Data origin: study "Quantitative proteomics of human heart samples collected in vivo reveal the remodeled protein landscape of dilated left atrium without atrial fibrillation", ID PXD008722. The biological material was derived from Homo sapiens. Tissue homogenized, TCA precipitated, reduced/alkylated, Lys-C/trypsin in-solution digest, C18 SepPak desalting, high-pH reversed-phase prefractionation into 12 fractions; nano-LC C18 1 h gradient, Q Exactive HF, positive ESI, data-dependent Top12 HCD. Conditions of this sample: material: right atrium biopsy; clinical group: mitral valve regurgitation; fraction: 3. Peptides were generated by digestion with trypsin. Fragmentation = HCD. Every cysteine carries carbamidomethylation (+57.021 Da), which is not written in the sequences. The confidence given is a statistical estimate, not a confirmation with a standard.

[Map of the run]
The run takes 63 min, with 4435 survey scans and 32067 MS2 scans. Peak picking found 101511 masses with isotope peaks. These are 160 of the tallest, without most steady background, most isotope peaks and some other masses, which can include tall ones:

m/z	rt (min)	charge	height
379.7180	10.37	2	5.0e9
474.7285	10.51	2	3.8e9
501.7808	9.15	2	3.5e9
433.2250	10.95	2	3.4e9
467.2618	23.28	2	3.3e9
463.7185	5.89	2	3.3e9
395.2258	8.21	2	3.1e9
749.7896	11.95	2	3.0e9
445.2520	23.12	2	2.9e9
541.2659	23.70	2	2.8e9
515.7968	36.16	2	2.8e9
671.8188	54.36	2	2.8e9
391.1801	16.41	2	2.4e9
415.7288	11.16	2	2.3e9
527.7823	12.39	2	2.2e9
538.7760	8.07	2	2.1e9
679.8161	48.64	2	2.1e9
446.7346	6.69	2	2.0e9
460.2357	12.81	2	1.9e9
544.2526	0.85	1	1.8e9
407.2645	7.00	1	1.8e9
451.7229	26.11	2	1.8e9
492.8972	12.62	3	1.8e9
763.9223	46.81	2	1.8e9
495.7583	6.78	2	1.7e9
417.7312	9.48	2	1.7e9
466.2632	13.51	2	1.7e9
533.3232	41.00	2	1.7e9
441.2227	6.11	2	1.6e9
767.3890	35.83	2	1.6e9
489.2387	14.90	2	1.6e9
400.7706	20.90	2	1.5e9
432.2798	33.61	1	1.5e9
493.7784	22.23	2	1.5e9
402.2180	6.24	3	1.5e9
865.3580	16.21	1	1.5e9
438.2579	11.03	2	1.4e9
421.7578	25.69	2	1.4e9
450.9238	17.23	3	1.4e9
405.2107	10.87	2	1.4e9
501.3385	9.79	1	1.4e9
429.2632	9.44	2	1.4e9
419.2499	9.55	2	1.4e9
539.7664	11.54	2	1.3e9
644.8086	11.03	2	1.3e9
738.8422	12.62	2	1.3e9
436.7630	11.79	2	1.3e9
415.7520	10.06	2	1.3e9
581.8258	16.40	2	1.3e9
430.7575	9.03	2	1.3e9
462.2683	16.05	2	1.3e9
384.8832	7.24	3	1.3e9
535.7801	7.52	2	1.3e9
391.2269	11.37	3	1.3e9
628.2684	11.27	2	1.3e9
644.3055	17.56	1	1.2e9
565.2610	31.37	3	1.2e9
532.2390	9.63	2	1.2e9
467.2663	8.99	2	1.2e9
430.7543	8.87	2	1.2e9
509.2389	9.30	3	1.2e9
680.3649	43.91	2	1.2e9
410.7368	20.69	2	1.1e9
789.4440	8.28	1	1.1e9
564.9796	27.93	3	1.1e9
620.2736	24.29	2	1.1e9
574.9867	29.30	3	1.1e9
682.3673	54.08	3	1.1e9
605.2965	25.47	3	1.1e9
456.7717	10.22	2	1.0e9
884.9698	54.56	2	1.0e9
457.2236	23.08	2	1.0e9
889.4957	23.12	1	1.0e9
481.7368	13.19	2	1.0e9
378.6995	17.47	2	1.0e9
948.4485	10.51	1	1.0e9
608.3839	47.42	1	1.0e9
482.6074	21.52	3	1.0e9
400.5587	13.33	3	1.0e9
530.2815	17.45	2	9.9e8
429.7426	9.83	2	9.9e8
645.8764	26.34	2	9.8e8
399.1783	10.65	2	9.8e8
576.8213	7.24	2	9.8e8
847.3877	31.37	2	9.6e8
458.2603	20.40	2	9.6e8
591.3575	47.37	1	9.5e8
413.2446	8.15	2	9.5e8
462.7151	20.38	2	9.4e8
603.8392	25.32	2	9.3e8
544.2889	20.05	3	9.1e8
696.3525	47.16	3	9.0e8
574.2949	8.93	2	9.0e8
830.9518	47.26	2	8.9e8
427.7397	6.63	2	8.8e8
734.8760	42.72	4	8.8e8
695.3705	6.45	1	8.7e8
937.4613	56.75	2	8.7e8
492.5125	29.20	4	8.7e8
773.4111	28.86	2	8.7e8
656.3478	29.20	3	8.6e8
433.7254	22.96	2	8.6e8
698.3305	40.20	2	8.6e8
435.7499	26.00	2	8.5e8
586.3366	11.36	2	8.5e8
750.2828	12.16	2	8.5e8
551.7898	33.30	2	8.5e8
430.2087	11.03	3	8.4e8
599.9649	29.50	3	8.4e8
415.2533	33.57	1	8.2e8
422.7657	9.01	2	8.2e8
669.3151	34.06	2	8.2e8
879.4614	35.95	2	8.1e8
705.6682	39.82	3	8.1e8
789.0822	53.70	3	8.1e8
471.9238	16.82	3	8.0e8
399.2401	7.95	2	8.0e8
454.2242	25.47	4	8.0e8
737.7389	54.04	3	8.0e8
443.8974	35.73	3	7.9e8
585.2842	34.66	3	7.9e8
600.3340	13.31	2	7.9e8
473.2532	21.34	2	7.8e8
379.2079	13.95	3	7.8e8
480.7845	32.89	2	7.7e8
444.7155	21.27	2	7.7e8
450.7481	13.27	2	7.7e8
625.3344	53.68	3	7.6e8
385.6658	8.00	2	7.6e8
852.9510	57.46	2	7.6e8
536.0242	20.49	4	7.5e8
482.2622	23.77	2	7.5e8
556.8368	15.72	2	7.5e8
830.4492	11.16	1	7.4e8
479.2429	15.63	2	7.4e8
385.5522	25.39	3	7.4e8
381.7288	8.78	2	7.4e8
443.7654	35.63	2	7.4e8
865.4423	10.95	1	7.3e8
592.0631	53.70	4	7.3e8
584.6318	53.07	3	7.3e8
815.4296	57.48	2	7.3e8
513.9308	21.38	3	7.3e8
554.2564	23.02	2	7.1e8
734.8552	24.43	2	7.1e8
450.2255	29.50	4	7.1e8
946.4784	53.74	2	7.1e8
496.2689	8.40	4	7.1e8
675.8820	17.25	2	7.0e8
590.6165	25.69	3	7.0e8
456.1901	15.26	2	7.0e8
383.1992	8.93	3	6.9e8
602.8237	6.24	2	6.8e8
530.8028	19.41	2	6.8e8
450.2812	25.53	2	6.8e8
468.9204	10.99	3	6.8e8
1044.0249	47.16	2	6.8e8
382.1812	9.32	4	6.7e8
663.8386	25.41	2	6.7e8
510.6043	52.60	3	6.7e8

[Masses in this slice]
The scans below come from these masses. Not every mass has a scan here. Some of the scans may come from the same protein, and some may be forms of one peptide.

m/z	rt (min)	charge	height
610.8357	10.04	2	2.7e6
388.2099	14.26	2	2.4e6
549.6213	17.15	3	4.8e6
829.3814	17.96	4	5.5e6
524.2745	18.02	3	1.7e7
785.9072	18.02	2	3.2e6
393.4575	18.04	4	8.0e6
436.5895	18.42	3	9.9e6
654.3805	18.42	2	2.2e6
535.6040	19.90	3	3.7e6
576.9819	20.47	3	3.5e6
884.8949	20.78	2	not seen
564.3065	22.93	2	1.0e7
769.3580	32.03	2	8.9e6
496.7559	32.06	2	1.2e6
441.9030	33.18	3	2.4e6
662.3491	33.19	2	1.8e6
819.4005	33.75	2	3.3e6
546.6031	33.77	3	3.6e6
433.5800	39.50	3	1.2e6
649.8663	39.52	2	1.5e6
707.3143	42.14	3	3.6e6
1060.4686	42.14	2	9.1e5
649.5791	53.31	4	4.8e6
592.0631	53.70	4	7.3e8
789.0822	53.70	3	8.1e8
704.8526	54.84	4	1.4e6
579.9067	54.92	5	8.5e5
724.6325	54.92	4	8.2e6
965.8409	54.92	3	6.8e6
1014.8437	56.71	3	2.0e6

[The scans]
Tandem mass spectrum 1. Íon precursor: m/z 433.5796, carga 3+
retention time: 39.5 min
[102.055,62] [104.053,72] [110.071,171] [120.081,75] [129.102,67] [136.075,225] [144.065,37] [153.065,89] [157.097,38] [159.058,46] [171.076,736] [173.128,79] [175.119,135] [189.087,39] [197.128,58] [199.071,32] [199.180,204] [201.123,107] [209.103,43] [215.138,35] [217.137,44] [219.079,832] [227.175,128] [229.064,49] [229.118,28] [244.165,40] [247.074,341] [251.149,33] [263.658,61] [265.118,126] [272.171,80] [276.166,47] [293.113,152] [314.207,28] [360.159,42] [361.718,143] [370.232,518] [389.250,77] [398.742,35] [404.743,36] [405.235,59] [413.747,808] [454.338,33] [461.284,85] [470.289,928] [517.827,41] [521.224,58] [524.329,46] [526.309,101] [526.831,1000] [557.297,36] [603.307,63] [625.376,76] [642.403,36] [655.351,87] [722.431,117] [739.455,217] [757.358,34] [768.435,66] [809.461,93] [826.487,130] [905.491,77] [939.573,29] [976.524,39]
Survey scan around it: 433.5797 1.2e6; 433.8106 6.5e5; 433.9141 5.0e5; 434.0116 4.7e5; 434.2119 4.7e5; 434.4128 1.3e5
Potential peptides:
- DMLLSPTLRPR, 99%
Interpreted peaks: 175.119 y1 +R, 272.171 y2 +P, 642.403 y5 +TLR, 739.455 y6 +P, 370.232 y6++, 826.487 y7 +S, 413.747 y7++, 939.573 y8 +L, 470.289 y8++, 526.831 y9++ +L, 247.074 b2 +DM, 360.159 b3 +L, 524.329 y4-NH3, 625.376 y5-NH3, 722.431 y6-NH3, 361.718 y6-NH3++, 809.461 y7-NH3, 404.743 y7-H2O++, 405.235 y7-NH3++, 461.284 y8-H2O++, 517.827 y9-H2O++, 229.064 b2-H2O, 219.079 a2, 173.128 internal LS-CO, 197.128 internal TL-H2O, 199.180 internal LL-CO, 201.123 internal LS, 215.138 internal TL, 227.175 internal LL, 314.207 internal LLS, 104.053 immonium M

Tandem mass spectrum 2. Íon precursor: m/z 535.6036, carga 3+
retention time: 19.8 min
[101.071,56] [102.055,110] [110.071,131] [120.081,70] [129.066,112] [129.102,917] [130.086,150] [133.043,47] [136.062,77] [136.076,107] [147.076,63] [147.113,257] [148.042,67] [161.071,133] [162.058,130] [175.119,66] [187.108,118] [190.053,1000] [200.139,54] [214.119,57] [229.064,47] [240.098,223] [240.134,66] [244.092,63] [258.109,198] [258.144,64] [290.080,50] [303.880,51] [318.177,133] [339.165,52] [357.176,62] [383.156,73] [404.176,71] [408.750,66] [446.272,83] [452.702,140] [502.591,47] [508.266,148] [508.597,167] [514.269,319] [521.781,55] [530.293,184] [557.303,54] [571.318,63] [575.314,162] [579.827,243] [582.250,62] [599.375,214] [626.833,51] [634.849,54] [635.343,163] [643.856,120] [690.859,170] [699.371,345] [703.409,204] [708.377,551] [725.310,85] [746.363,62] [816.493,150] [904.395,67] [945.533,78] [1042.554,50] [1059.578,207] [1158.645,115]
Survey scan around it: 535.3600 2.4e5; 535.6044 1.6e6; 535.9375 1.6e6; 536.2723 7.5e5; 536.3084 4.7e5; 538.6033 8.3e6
Potential peptides:
- [Acetyl]-M[Oxidation]EQVNELKEKGNK, 99%
Interpreted peaks: 147.113 y1 +K, 318.177 y3 +GN, 446.272 y4 +K, 575.314 y5 +E, 703.409 y6 +K, 816.493 y7 +L, 408.750 y7++, 945.533 y8 +E, 1059.578 y9 +N, 530.293 y9++, 1158.645 y10 +V, 579.827 y10++, 643.856 y11++ +Q, 708.377 y12++ +E, 190.053 b1 +[Acetyl]-M[Oxidation], 129.102 y1-H2O, 130.086 y1-NH3, 557.303 y5-H2O, 1042.554 y9-NH3, 521.781 y9-NH3++, 571.318 y10-NH3++, 634.849 y11-H2O++, 635.343 y11-NH3++, 699.371 y12-H2O++, 383.156 b3-CH4SO, 725.310 b6-CH4SO, 162.058 a1, 514.269 p-CH4SO+++, 214.119 internal VN, 240.098 internal EQ-H2O, 240.134 internal KE-H2O, 244.092 internal NE, 258.109 internal EQ, 258.144 internal KE, 339.165 internal EQV-H2O, 357.176 internal EQV, 101.071 immonium Q, 102.055 immonium E

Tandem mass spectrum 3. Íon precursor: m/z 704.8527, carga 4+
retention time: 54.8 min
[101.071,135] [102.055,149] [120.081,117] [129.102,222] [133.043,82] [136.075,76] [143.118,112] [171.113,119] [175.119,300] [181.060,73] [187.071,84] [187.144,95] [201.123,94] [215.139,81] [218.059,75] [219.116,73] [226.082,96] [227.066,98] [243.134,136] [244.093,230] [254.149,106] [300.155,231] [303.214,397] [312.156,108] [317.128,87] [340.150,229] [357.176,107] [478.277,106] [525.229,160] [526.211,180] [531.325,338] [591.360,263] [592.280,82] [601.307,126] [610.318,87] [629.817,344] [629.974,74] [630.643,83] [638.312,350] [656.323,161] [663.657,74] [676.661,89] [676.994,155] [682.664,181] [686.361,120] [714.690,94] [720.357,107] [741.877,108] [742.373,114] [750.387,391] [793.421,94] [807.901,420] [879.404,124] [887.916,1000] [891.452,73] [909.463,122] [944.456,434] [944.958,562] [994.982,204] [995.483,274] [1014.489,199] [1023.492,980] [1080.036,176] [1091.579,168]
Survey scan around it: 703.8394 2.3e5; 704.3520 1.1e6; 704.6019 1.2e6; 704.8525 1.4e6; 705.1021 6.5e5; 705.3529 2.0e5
Potential peptides:
- QDLEGLIGTLCDQIGHRDFDVEKR isolated at M+2, 99%
Interpreted peaks: 175.119 y1 +R, 303.214 y2 +K, 531.325 y4 +VE, 793.421 y6 +FD, 601.307 y9++ +HRD, 629.817 y10++ +G, 686.361 y11++ +I, 750.387 y12++ +Q, 807.901 y13++ +D, 887.916 y14++ +C, 592.280 y14+++, 944.456 y15++ +L, 629.974 y15+++, 994.982 y16++ +T, 663.657 y16+++, 1023.492 y17++ +G, 682.664 y17+++, 1080.036 y18++ +I, 720.357 y18+++, 244.093 b2 +QD, 357.176 b3 +L, 656.323 b6 +EGL, 741.877 y12-NH3++, 879.404 y14-NH3++, 1014.489 y17-H2O++, 226.082 b2-H2O, 227.066 b2-NH3, 340.150 b3-NH3, 525.229 b5-H2O, 526.211 b5-NH3, 638.312 b6-H2O, 909.463 b9-H2O, 101.071 a1, 143.118 internal GL-CO, 171.113 internal GL, 187.071 internal EG, 187.144 internal TL-CO, 215.139 internal TL, 243.134 internal LE, 300.155 internal LEG, 102.055 immonium E, 120.081 immonium F, 133.043 immonium C(cam), 742.373 y12-NH3++ 13C, 944.958 y15++ 13C, 995.483 y16++ 13C

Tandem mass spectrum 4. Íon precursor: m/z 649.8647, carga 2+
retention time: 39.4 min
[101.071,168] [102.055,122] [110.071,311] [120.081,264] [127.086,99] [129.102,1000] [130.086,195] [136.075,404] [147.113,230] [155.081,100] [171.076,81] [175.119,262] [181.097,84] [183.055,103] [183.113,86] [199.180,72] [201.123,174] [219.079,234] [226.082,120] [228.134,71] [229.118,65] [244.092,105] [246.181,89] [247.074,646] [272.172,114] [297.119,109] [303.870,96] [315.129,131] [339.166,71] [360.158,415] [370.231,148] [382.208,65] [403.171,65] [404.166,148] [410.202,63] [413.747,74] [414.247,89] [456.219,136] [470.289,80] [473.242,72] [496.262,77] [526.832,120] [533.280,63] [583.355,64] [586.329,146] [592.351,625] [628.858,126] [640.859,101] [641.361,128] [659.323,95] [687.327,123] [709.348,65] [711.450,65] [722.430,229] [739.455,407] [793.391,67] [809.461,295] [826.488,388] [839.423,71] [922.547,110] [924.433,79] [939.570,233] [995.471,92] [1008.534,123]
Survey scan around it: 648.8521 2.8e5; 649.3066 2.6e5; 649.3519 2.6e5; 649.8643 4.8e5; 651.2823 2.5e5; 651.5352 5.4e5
The same neutral mass as scan 1, at another charge and at about the same time. Shared peaks include scan 1's y2, y6, y6++, y7, y7++, y8, y8++ and y9++.
Potential peptides:
- DMLLSPTLRPR, 99%
Interpreted peaks: 175.119 y1 +R, 272.172 y2 +P, 739.455 y6, 370.231 y6++, 826.488 y7 +S, 413.747 y7++, 939.570 y8 +L, 470.289 y8++, 526.832 y9++ +L, 592.351 y10++ +M, 247.074 b2 +DM, 360.158 b3 +L, 473.242 b4 +L, 722.430 y6-NH3, 809.461 y7-NH3, 922.547 y8-NH3, 219.079 a2, 640.859 p-H2O++, 183.113 internal LS-H2O, 201.123 internal LS, 641.361 p-H2O++ 13C

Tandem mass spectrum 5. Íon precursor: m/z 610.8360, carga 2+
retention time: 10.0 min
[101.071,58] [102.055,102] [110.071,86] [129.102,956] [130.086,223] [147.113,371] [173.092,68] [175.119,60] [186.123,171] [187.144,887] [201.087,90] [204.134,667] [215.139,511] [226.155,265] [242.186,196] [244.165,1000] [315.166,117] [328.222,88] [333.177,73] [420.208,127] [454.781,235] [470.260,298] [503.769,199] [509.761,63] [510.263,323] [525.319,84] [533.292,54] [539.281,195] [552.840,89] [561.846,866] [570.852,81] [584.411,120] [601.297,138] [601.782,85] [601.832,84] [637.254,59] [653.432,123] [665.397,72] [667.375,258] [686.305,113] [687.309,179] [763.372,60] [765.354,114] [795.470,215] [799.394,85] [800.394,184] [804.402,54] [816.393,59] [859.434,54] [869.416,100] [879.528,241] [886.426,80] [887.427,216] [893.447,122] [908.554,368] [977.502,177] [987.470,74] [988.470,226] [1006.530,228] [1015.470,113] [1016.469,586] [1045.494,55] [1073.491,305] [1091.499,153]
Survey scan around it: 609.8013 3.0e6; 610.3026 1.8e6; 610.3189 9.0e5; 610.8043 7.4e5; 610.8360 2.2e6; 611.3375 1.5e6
Potential peptides:
- TILKKS[Phospho]PEPK, 99%
Interpreted peaks: 147.113 y1 +K, 244.165 y2 +P, 470.260 y4 +PE, 637.254 y5 +S[Phospho], 765.354 y6 +K, 893.447 y7 +K, 1006.530 y8 +L, 503.769 y8++, 215.139 b2 +TI, 328.222 b3 +L, 584.411 b5 +KK, 977.502 b8 +S[Phospho]PE, 129.102 y1-H2O, 130.086 y1-NH3, 226.155 y2-H2O, 539.281 y5-H3PO4, 667.375 y6-H3PO4, 795.470 y7-H3PO4, 908.554 y8-H3PO4, 454.781 y8-H3PO4++, 653.432 b6-H3PO4, 879.528 b8-H3PO4, 187.144 a2, 561.846 p-H3PO4++, 601.832 p-H2O++, 242.186 internal LK, 102.055 immonium E

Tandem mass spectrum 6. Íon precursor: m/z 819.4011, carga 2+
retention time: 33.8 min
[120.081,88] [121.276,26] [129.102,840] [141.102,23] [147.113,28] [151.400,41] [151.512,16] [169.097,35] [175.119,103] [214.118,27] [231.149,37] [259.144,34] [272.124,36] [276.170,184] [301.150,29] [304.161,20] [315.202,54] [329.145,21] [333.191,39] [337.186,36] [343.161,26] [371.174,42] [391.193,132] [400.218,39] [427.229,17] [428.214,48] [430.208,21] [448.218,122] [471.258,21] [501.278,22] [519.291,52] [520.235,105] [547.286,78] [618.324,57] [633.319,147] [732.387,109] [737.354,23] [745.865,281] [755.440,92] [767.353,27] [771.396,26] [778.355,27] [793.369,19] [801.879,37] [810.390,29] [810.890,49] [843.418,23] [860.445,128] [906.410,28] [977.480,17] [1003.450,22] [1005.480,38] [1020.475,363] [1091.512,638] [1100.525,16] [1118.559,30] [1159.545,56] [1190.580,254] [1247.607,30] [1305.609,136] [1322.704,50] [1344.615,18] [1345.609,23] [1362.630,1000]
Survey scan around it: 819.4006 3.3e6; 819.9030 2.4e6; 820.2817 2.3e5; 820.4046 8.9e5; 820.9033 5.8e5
Potential peptides:
- FKGDVACQVLESER, 99%
Interpreted peaks: 175.119 y1 +R, 304.161 y2 +E, 391.193 y3 +S, 520.235 y4 +E, 633.319 y5 +L, 732.387 y6 +V, 860.445 y7 +Q, 1020.475 y8 +C, 1091.512 y9 +A, 1190.580 y10 +V, 1305.609 y11 +D, 1362.630 y12 +G, 745.865 y13++ +K, 276.170 b2 +FK, 333.191 b3 +G, 448.218 b4 +D, 547.286 b5 +V, 618.324 b6 +A, 778.355 b7 +C, 906.410 b8 +Q, 1005.480 b9 +V, 1118.559 b10 +L, 1247.607 b11 +E, 843.418 y7-NH3, 1003.450 y8-NH3, 1344.615 y12-H2O, 1345.609 y12-NH3, 737.354 y13-NH3++, 259.144 b2-NH3, 430.208 b4-H2O, 519.291 a5, 977.480 a9, 810.390 p-H2O++, 810.890 p-NH3++, 272.124 internal GDV, 301.150 internal KGD, 343.161 internal GDVA, 400.218 internal KGDV, 120.081 immonium F

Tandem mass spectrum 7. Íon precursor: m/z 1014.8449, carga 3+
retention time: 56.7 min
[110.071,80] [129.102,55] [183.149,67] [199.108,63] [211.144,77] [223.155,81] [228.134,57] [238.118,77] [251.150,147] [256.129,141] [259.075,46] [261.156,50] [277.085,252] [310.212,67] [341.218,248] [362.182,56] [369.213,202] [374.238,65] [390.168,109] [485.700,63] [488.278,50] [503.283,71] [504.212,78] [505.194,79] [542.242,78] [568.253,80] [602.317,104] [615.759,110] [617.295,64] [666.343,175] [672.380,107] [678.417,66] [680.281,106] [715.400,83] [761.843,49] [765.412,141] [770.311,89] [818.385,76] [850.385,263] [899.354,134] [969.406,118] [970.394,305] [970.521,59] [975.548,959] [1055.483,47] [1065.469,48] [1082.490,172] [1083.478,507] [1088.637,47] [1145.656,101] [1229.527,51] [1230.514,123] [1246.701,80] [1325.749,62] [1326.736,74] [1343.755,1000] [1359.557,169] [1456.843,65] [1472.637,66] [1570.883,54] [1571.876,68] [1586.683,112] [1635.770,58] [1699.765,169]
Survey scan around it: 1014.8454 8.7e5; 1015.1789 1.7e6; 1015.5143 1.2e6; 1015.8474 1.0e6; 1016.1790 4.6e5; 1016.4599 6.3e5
Potential peptides:
- HLEGMSDQ[Deamidated]AIM[Oxidation]ELNLPTGIPIVYELNK, 99%
Interpreted peaks: 261.156 y2 +NK, 374.238 y3 +L, 503.283 y4 +E, 666.343 y5 +Y, 765.412 y6 +V, 975.548 y8 +PI, 488.278 y8++, 1088.637 y9 +I, 1145.656 y10 +G, 1246.701 y11 +T, 1343.755 y12 +P, 672.380 y12++, 1456.843 y13 +L, 1570.883 y14 +N, 251.150 b2 +HL, 568.253 b5 +EGM, 770.311 b7 +SD, 899.354 b8 +Q[Deamidated], 970.394 b9 +A, 485.700 b9++, 1083.478 b10 +I, 542.242 b10++, 1230.514 b11 +M[Oxidation], 615.759 b11++, 1359.557 b12 +E, 680.281 b12++, 1472.637 b13 +L, 1586.683 b14 +N, 1699.765 b15 +L, 850.385 b15++, 129.102 y1-H2O, 1325.749 y12-H2O, 1326.736 y12-NH3, 362.182 b3-H2O, 1065.469 b10-H2O, 1635.770 b15-CH4SO, 223.155 a2, 1055.483 a10, 183.149 internal LP-CO, 199.108 internal PT, 211.144 internal LP, 228.134 internal LN, 238.118 internal PTG-H2O, 256.129 internal PTG, 259.075 internal M[Oxidation]E-H2O, 277.085 internal M[Oxidation]E, 310.212 internal PIV, 341.218 internal LNL, 369.213 internal LPTG, 390.168 internal IM[Oxidation]E, 504.212 internal M[Oxidation]ELN, 602.317 internal PIVYE, 715.400 internal PIVYEL, 110.071 immonium H, 1571.876 y14 13C

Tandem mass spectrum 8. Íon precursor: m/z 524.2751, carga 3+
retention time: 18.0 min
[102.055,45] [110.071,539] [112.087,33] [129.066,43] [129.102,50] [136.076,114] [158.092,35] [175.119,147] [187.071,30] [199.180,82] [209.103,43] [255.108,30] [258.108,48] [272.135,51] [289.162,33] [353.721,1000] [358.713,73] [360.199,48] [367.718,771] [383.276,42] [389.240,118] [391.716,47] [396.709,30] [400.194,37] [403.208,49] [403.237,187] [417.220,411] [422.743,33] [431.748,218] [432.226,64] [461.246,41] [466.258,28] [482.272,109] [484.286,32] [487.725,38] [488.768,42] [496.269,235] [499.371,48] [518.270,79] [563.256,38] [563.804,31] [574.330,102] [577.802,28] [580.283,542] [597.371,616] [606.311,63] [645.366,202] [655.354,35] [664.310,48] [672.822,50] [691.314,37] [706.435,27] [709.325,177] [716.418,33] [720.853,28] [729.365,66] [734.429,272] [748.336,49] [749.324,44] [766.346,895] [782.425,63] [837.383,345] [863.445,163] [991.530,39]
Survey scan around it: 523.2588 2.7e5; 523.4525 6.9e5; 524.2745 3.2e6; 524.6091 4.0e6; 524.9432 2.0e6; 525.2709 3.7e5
Potential peptides:
- IIRVDHAGEYGANR, 99%
Interpreted peaks: 175.119 y1 +R, 289.162 y2 +N, 360.199 y3 +A, 417.220 y4 +G, 580.283 y5 +Y, 709.325 y6 +E, 766.346 y7 +G, 837.383 y8 +A, 487.725 y9++ +H, 672.822 y12++ +RVD, 729.365 y13++ +I, 383.276 b3 +IIR, 597.371 b5 +VD, 734.429 b6 +H, 367.718 b6++, 403.237 b7++ +A, 431.748 b8++ +G, 991.530 b9 +E, 496.269 b9++, 577.802 b10++ +Y, 606.311 b11++ +G, 158.092 y1-NH3, 272.135 y2-NH3, 400.194 y4-NH3, 563.256 y5-NH3, 691.314 y6-H2O, 748.336 y7-H2O, 749.324 y7-NH3, 664.310 y12-NH3++, 720.853 y13-NH3++, 716.418 b6-H2O, 358.713 b6-H2O++, 422.743 b8-H2O++, 199.180 a2, 706.435 a6, 518.270 p-H2O+++, 129.066 internal AG, 187.071 internal GE, 209.103 internal HA, 258.108 internal AGE, 484.286 internal IRVD, 102.055 immonium E, 110.071 immonium H, 112.087 immonium R-NH3, 136.076 immonium Y

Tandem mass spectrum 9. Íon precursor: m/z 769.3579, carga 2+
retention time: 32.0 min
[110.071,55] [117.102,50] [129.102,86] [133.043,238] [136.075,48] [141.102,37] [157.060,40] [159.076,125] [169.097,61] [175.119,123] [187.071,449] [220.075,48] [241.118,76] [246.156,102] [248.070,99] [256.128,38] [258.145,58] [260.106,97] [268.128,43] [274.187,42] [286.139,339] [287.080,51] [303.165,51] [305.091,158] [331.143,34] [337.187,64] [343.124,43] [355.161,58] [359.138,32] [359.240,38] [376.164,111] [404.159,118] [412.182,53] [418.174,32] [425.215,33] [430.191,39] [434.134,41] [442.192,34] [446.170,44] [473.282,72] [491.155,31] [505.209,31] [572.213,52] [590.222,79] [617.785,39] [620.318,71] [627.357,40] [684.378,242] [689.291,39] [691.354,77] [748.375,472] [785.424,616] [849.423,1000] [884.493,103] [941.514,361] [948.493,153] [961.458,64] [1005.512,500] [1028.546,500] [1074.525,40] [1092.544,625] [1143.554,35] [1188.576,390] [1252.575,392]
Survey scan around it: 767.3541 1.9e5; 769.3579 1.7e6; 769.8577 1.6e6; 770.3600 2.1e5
Potential peptides: no reliable match

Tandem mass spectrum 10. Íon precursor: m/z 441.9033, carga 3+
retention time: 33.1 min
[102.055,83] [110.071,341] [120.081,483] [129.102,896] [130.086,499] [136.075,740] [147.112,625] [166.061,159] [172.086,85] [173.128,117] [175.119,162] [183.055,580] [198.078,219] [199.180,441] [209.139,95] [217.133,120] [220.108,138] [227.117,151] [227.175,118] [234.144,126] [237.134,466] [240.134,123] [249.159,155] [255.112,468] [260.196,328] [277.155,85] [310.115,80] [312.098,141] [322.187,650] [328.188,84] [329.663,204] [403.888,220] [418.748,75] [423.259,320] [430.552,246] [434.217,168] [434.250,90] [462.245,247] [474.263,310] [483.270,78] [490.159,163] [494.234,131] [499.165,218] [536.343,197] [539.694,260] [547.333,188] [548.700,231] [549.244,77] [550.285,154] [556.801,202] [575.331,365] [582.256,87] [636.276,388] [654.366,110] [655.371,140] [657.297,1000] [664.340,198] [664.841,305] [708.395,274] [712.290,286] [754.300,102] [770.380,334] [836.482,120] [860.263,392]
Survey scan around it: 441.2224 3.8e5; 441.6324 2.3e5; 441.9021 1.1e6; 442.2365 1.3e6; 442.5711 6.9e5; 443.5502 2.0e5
Potential peptides:
- NPFEKGDLYIK, 99%
Interpreted peaks: 147.112 y1 +K, 260.196 y2 +I, 423.259 y3 +Y, 536.343 y4 +L, 708.395 y6 +GD, 836.482 y7 +K, 418.748 y7++, 483.270 y8++ +E, 556.801 y9++ +F, 403.888 y10+++ +P, 129.102 y1-H2O, 130.086 y1-NH3, 474.263 y8-H2O++, 102.055 immonium E, 120.081 immonium F, 136.075 immonium Y

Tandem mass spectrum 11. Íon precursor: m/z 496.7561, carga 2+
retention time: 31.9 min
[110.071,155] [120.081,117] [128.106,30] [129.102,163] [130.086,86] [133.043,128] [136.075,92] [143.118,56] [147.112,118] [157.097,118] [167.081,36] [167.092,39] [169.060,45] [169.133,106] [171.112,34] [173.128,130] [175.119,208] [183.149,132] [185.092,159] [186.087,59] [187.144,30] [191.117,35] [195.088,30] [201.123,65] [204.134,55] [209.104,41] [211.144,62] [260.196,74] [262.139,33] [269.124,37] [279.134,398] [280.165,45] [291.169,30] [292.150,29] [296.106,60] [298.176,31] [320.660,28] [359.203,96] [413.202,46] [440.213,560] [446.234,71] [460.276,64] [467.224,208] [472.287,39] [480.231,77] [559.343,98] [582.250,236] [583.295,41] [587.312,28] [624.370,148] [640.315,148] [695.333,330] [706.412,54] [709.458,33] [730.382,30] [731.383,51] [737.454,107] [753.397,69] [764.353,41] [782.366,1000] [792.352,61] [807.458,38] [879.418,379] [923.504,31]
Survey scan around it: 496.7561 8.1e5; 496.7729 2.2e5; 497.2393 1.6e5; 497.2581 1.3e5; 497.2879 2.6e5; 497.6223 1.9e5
Potential peptides:
- LPSLDYER, 99%
Interpreted peaks: 175.119 y1 +R, 467.224 y3 +YE, 582.250 y4 +D, 695.333 y5 +L, 782.366 y6 +S, 879.418 y7 +P, 440.213 y7++, 211.144 b2 +LP, 298.176 b3 +S, 764.353 y6-H2O, 280.165 b3-H2O, 183.149 a2, 157.097 internal PS-CO, 167.081 internal PS-H2O, 173.128 internal SL-CO, 185.092 internal PS, 201.123 internal SL, 413.202 internal PSLD, 136.075 immonium Y

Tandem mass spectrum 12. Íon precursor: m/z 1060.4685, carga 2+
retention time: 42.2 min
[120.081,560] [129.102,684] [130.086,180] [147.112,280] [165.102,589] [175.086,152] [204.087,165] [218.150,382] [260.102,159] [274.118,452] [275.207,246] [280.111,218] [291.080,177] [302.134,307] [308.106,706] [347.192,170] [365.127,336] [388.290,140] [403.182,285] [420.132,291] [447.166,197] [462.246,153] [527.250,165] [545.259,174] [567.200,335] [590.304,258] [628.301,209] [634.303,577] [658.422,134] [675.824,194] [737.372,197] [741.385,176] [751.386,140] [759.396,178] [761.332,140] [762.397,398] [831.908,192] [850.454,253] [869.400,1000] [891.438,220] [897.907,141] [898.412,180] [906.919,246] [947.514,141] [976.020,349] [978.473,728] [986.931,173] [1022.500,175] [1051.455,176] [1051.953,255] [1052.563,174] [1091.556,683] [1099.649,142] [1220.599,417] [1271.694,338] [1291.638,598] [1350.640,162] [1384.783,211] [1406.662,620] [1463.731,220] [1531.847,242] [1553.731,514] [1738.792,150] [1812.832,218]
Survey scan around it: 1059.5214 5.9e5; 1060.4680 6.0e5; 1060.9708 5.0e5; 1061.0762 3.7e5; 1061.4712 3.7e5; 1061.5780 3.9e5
Potential peptides:
- FCGW[Oxidation]FDAELSEKGTEEAK, 90%
Interpreted peaks: 147.112 y1 +K, 218.150 y2 +A, 347.192 y3 +E, 634.303 y6 +GTE, 762.397 y7 +K, 891.438 y8 +E, 978.473 y9 +S, 1091.556 y10 +L, 1220.599 y11 +E, 1291.638 y12 +A, 1406.662 y13 +D, 1553.731 y14 +F, 1812.832 y16 +GW[Oxidation], 906.919 y16++, 986.931 y17++ +C, 308.106 b2 +FC, 365.127 b3 +G, 567.200 b4 +W[Oxidation], 129.102 y1-H2O, 130.086 y1-NH3, 1738.792 y15-NH3, 869.400 y15-H2O++, 897.907 y16-H2O++, 280.111 a2, 1051.455 p-H2O++, 1051.953 p-NH3++, 260.102 internal GW[Oxidation], 420.132 internal CGW[Oxidation], 120.081 immonium F, 898.412 y16-H2O++ 13C

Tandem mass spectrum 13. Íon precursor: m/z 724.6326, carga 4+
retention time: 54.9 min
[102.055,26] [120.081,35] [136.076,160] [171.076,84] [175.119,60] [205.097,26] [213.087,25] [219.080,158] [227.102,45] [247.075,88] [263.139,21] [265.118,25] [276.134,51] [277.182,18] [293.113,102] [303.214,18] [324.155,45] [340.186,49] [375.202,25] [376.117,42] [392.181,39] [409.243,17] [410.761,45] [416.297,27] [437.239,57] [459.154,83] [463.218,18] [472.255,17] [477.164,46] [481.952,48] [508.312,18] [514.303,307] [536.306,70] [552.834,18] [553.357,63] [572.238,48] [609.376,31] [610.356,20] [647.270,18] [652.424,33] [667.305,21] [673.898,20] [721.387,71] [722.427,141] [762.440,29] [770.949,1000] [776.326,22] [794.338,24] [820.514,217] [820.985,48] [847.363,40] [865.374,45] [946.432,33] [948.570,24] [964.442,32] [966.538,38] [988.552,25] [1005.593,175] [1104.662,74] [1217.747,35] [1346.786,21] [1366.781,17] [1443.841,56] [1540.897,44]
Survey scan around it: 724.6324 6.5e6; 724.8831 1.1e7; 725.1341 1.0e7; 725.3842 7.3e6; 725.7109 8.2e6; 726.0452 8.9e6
Potential peptides:
- DMETIGFAVYEVPPELVGQPAVHLKR, 99%
Interpreted peaks: 175.119 y1 +R, 303.214 y2 +K, 416.297 y3 +L, 553.357 y4 +H, 277.182 y4++, 652.424 y5 +V, 820.514 y7 +PA, 410.761 y7++, 948.570 y8 +Q, 1005.593 y9 +G, 1104.662 y10 +V, 552.834 y10++, 1217.747 y11 +L, 609.376 y11++, 1346.786 y12 +E, 673.898 y12++, 1443.841 y13 +P, 722.427 y13++, 481.952 y13+++, 1540.897 y14 +P, 770.949 y14++, 514.303 y14+++, 966.538 y17++ +YEV, 247.075 b2 +DM, 376.117 b3 +E, 477.164 b4 +T, 647.270 b6 +IG, 794.338 b7 +F, 865.374 b8 +A, 964.442 b9 +V, 762.440 y14-NH3++, 459.154 b4-H2O, 572.238 b5-H2O, 776.326 b7-H2O, 847.363 b8-H2O, 946.432 b9-H2O, 219.080 a2, 205.097 internal GF, 227.102 internal PE, 263.139 internal VY, 265.118 internal YE-CO, 276.134 internal GFA, 293.113 internal YE, 324.155 internal PPE, 340.186 internal PEL, 375.202 internal GFAV, 392.181 internal VYE, 437.239 internal PPEL, 463.218 internal AVYE, 536.306 internal PPELV, 102.055 immonium E, 120.081 immonium F, 136.076 immonium Y

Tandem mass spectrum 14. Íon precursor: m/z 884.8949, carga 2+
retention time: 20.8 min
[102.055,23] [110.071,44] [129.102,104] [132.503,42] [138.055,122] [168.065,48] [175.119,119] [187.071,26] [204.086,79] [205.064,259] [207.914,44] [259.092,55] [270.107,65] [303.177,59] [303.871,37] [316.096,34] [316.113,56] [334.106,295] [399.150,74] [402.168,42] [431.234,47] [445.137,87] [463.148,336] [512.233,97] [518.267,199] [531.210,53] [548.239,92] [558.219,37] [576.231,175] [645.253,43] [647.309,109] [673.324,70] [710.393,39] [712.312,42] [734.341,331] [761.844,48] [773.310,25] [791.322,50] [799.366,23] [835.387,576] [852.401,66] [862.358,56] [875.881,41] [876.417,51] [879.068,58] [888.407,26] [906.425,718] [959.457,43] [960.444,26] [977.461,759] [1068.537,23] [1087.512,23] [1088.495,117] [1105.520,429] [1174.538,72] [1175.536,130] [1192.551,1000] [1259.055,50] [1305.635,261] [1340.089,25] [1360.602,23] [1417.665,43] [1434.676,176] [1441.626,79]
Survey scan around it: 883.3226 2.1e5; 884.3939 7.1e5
Potential peptides:
- M[Oxidation]GEELSQAATSESQQR isolated at M+1, 99%
Interpreted peaks: 175.119 y1 +R, 303.177 y2 +Q, 431.234 y3 +Q, 518.267 y4 +S, 647.309 y5 +E, 734.341 y6 +S, 835.387 y7 +T, 906.425 y8 +A, 977.461 y9 +A, 1105.520 y10 +Q, 1192.551 y11 +S, 1305.635 y12 +L, 1434.676 y13 +E, 205.064 b2 +M[Oxidation]G, 334.106 b3 +E, 463.148 b4 +E, 576.231 b5 +L, 791.322 b7 +SQ, 862.358 b8 +A, 888.407 y8-H2O, 959.457 y9-H2O, 1087.512 y10-H2O, 1088.495 y10-NH3, 1174.538 y11-H2O, 1175.536 y11-NH3, 270.107 b3-CH4SO, 316.096 b3-H2O, 399.150 b4-CH4SO, 445.137 b4-H2O, 512.233 b5-CH4SO, 558.219 b5-H2O, 645.253 b6-H2O, 773.310 b7-H2O, 548.239 a5, 875.881 p-NH3++, 187.071 internal GE, 259.092 internal EE, 316.113 internal GEE, 102.055 immonium E

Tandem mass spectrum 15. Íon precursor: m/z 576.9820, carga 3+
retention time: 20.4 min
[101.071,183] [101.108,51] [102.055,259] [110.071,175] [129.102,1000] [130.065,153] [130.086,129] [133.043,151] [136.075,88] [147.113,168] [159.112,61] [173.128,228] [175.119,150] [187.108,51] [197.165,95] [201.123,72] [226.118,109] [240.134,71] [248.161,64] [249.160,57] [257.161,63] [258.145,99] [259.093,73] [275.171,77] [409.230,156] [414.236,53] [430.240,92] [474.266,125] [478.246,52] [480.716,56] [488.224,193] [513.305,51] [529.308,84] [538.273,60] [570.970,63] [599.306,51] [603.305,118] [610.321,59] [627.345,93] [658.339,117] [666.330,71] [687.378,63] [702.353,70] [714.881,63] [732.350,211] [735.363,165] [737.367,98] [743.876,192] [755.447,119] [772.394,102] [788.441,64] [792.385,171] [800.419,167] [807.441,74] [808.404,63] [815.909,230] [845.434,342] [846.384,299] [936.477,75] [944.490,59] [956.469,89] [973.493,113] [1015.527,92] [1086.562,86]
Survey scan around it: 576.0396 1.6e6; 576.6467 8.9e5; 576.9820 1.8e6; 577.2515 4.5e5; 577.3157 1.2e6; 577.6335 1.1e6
Potential peptides:
- KLGDVNKQLEEAQQK isolated at M+1, 99%
Interpreted peaks: 147.113 y1 +K, 275.171 y2 +Q, 474.266 y4 +AQ, 603.305 y5 +E, 732.350 y6 +E, 845.434 y7 +L, 973.493 y8 +Q, 743.876 y13++, 800.419 y14++ +L, 414.236 b4, 513.305 b5 +V, 627.345 b6 +N, 755.447 b7 +K, 129.102 y1-H2O, 130.086 y1-NH3, 257.161 y2-H2O, 258.145 y2-NH3, 956.469 y8-NH3, 478.246 y8-H2O++, 735.363 y13-NH3++, 610.321 b6-NH3, 101.108 a1, 570.970 p-NH3+++, 101.071 immonium Q, 102.055 immonium E

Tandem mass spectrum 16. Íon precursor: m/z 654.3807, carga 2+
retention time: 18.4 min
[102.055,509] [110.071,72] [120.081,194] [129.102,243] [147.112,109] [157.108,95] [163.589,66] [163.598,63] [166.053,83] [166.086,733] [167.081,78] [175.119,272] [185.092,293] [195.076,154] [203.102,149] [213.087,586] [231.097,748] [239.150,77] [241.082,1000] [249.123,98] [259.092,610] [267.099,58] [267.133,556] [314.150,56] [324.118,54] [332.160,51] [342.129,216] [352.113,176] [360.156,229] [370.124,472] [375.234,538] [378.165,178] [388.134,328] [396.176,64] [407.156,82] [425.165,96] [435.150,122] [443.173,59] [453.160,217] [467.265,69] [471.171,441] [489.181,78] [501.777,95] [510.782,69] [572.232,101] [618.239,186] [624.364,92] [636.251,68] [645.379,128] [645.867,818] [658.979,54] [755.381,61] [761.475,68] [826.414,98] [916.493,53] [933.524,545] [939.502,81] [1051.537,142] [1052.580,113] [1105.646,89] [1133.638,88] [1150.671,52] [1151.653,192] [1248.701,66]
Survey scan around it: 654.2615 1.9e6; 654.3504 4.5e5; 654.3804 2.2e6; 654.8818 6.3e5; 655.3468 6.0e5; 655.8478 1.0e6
Potential peptides:
- RVLIAAHGN[Deamidated]SLR, 99%
Interpreted peaks: 175.119 y1 +R, 375.234 y3 +SL, 755.381 y7, 826.414 y8 +A, 939.502 y9 +I, 1052.580 y10 +L, 1151.653 y11 +V, 761.475 b7, 933.524 b9 +GN[Deamidated], 467.265 b9++, 510.782 b10++ +S, 1133.638 b11 +L, 157.108 y1-H2O, 239.150 b2-NH3, 916.493 b9-NH3, 501.777 b10-H2O++, 1105.646 a11, 645.379 p-H2O++, 645.867 p-NH3++, 110.071 immonium H

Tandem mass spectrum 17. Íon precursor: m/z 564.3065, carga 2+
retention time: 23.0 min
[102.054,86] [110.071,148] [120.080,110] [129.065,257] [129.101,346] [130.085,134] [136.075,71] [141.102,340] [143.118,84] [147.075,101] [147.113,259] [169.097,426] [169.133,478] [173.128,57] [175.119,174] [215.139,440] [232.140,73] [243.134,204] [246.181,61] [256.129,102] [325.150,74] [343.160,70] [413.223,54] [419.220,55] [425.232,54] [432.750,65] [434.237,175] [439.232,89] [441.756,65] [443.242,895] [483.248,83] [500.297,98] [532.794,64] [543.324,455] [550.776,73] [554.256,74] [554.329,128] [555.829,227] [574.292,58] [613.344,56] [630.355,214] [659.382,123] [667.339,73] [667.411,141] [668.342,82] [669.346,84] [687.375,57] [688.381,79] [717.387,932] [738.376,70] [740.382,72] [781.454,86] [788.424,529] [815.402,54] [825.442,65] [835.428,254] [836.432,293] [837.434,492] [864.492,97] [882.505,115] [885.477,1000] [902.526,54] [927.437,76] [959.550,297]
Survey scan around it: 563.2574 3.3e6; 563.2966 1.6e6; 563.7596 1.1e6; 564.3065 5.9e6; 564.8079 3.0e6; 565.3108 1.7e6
Potential peptides:
- LEPASSPLASR, 99%
Interpreted peaks: 175.119 y1 +R, 543.324 y5, 630.355 y6 +S, 717.387 y7 +S, 788.424 y8 +A, 885.477 y9 +P, 443.242 y9++, 243.134 b2 +LE, 434.237 y9-H2O++, 215.139 a2, 141.102 internal PA-CO, 169.097 internal PA, 256.129 internal PAS, 343.160 internal PASS, 102.054 immonium E
Probably mixed in: ECPAIDYTR/2 at m/z 562.76, with 439.232 y3, 554.256 y4, 667.339 y5, 738.376 y6, 835.428 y7

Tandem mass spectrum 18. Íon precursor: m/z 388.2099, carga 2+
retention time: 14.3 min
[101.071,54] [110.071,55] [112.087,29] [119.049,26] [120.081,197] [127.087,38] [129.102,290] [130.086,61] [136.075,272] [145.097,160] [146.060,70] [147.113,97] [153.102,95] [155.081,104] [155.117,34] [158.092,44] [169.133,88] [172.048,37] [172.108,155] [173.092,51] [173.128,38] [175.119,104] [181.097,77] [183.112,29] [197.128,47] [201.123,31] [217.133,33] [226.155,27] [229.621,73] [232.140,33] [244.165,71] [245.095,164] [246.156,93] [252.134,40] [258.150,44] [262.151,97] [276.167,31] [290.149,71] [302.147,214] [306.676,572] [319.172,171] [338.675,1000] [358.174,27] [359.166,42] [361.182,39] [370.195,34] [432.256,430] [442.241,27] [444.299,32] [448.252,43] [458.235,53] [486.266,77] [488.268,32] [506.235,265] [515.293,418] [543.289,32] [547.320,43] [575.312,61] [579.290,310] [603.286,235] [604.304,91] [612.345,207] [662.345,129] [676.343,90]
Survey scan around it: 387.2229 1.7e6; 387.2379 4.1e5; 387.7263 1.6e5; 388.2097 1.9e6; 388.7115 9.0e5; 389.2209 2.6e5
Potential peptides:
- VPM[Oxidation]ISGR, 99%
Interpreted peaks: 175.119 y1 +R, 232.140 y2 +G, 319.172 y3 +S, 432.256 y4 +I, 579.290 y5 +M[Oxidation], 290.149 y5++, 676.343 y6 +P, 338.675 y6++, 197.128 b2 +VP, 158.092 y1-NH3, 302.147 y3-NH3, 515.293 y5-CH4SO, 258.150 y5-CH4SO++, 612.345 y6-CH4SO, 306.676 y6-CH4SO++, 169.133 a2, 112.087 immonium R-NH3

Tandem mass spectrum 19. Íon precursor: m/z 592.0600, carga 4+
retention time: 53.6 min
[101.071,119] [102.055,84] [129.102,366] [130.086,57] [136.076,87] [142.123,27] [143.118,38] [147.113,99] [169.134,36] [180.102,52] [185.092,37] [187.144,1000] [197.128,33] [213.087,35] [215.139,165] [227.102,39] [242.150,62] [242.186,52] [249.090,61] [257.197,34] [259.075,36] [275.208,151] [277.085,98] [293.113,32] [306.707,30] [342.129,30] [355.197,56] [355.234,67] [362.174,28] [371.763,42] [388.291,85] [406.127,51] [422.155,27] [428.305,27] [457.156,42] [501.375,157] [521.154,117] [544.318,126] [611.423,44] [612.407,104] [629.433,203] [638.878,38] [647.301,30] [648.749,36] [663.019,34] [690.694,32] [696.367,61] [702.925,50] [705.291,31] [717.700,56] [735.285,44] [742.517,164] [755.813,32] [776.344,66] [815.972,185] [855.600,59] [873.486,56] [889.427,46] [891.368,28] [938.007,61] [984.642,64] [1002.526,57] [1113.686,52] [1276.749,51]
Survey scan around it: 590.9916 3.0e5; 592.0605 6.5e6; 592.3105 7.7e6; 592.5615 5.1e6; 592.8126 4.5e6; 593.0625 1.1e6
Potential peptides:
- TLM[Oxidation]EEDPEKYEELLQLIKK, 99%
Interpreted peaks: 147.113 y1 +K, 275.208 y2 +K, 388.291 y3 +I, 501.375 y4 +L, 629.433 y5 +Q, 742.517 y6 +L, 371.763 y6++, 855.600 y7 +L, 428.305 y7++, 984.642 y8 +E, 1113.686 y9 +E, 1276.749 y10 +Y, 638.878 y10++, 702.925 y11++ +K, 815.972 y13++ +PE, 544.318 y13+++, 873.486 y14++ +D, 938.007 y15++ +E, 1002.526 y16++ +E, 717.700 y17+++ +M[Oxidation], 215.139 b2 +TL, 362.174 b3 +M[Oxidation], 735.285 b6 +EED, 755.813 b12++, 129.102 y1-H2O, 130.086 y1-NH3, 257.197 y2-H2O, 612.407 y5-NH3, 306.707 y5-NH3++, 197.128 b2-H2O, 187.144 a2, 185.092 internal DP-CO, 213.087 internal DP, 227.102 internal PE, 242.150 internal LQ, 242.186 internal IK, 249.090 internal M[Oxidation]E-CO, 259.075 internal M[Oxidation]E-H2O, 277.085 internal M[Oxidation]E, 293.113 internal YE, 342.129 internal EDP, 355.197 internal PEK, 355.234 internal LLQ, 406.127 internal M[Oxidation]EE, 422.155 internal YEE, 521.154 internal M[Oxidation]EED, 647.301 internal PEKYE, 776.344 internal PEKYEE, 101.071 immonium Q, 102.055 immonium E, 136.076 immonium Y

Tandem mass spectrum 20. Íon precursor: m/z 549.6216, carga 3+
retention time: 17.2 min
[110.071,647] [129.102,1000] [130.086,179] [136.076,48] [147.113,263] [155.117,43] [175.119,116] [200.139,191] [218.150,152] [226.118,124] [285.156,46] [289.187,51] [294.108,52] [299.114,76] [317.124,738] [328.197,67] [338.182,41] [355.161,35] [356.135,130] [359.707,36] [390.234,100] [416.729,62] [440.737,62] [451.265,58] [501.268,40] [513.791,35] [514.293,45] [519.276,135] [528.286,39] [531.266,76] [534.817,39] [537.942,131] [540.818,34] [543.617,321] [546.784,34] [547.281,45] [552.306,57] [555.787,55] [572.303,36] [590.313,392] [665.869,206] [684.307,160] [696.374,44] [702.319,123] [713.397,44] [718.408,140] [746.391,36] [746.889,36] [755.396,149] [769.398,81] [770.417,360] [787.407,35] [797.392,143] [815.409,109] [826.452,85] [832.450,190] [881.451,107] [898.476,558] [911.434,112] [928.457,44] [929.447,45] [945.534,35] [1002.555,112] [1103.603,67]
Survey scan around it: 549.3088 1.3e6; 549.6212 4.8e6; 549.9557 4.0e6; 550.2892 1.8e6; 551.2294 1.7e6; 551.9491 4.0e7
Potential peptides:
- H[Oxidation]YGGLTGLNKAETAAK, 60%
Interpreted peaks: 147.113 y1 +K, 218.150 y2 +A, 289.187 y3 +A, 390.234 y4 +T, 519.276 y5 +E, 590.313 y6 +A, 718.408 y7 +K, 359.707 y7++, 832.450 y8 +N, 416.729 y8++, 945.534 y9 +L, 1002.555 y10 +G, 1103.603 y11 +T, 552.306 y11++, 665.869 y14++ +GGL, 317.124 b2 +H[Oxidation]Y, 702.319 b7, 815.409 b8 +L, 929.447 b9 +N, 129.102 y1-H2O, 130.086 y1-NH3, 200.139 y2-H2O, 501.268 y5-H2O, 572.303 y6-H2O, 299.114 b2-H2O, 356.135 b3-H2O, 684.307 b7-H2O, 797.392 b8-H2O, 911.434 b9-H2O, 555.787 b11-H2O++, 787.407 a8, 543.617 p-H2O+++, 285.156 internal GLN, 110.071 immonium H, 136.076 immonium Y

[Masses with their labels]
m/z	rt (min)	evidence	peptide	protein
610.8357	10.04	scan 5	TILKKS[Phospho]PEPK	MYO18B
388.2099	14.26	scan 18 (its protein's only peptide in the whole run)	VPM[Oxidation]ISGR	TYMP (rests on one peptide)
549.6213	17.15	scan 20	H[Oxidation]YGGLTGLNKAETAAK (uncertain)	PGAM2 (or a close relative), if the peptide is right
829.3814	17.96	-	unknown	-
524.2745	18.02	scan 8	IIRVDHAGEYGANR	COQ7
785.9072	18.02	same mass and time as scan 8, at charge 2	IIRVDHAGEYGANR	COQ7
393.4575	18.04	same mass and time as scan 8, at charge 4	IIRVDHAGEYGANR	COQ7
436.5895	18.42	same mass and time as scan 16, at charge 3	RVLIAAHGN[Deamidated]SLR	PGAM2 (or a close relative)
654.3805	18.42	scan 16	RVLIAAHGN[Deamidated]SLR	PGAM2 (or a close relative)
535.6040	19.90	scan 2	[Acetyl]-M[Oxidation]EQVNELKEKGNK	STIP1
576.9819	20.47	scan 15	KLGDVNKQLEEAQQK isolated at M+1	MYO18B
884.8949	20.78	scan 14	M[Oxidation]GEELSQAATSESQQR isolated at M+1	MYO18B
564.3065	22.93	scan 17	LEPASSPLASR	MYO18B
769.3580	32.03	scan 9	unknown	-
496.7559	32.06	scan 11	LPSLDYER	MYO18B
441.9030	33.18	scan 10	NPFEKGDLYIK	DNAJA2
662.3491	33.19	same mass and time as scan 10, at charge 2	NPFEKGDLYIK	DNAJA2
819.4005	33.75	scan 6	FKGDVACQVLESER	MYO18B
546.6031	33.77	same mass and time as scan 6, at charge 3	FKGDVACQVLESER	MYO18B
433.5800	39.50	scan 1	DMLLSPTLRPR	MYO18B
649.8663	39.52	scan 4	DMLLSPTLRPR	MYO18B
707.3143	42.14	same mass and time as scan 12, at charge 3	FCGW[Oxidation]FDAELSEKGTEEAK	PGAM2
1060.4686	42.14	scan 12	FCGW[Oxidation]FDAELSEKGTEEAK	PGAM2
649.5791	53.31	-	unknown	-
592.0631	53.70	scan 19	TLM[Oxidation]EEDPEKYEELLQLIKK	COQ7
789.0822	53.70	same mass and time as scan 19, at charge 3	TLM[Oxidation]EEDPEKYEELLQLIKK	COQ7
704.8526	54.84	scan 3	QDLEGLIGTLCDQIGHRDFDVEKR isolated at M+2	MYO18B
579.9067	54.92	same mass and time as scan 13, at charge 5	DMETIGFAVYEVPPELVGQPAVHLKR	CAPN1
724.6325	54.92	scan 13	DMETIGFAVYEVPPELVGQPAVHLKR	CAPN1
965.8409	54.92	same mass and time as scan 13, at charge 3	DMETIGFAVYEVPPELVGQPAVHLKR	CAPN1
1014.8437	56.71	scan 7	HLEGMSDQ[Deamidated]AIM[Oxidation]ELNLPTGIPIVYELNK	PGAM2

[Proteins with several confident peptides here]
- Scans 1, 3, 4, 5, 6, 11, 14, 15 and 17: 8 peptides of Unconventional myosin-XVIIIb (MYO18B, Q8IUG5). These scans cover residues 1451-1464, 1487-1501, 1776-1799, 2003-2018, 2221-2231, 2373-2383, 2428-2435 and 2490-2499 of its 2567 residues.
- Scans 7, 12 and 16: 3 peptides of Phosphoglycerate mutase 2 (PGAM2, P15259). These scans cover residues 22-39, 180-191 and 196-222 of its 253 residues. 1 of the peptides could also come from a close relative. Scan 20 may belong here too.
- Scans 8 and 19: 2 peptides of NADPH-dependent 3-demethoxyubiquinone 3-hydroxylase, mitochondrial (COQ7, Q99807). These scans cover residues 52-65 and 155-173 of its 217 residues.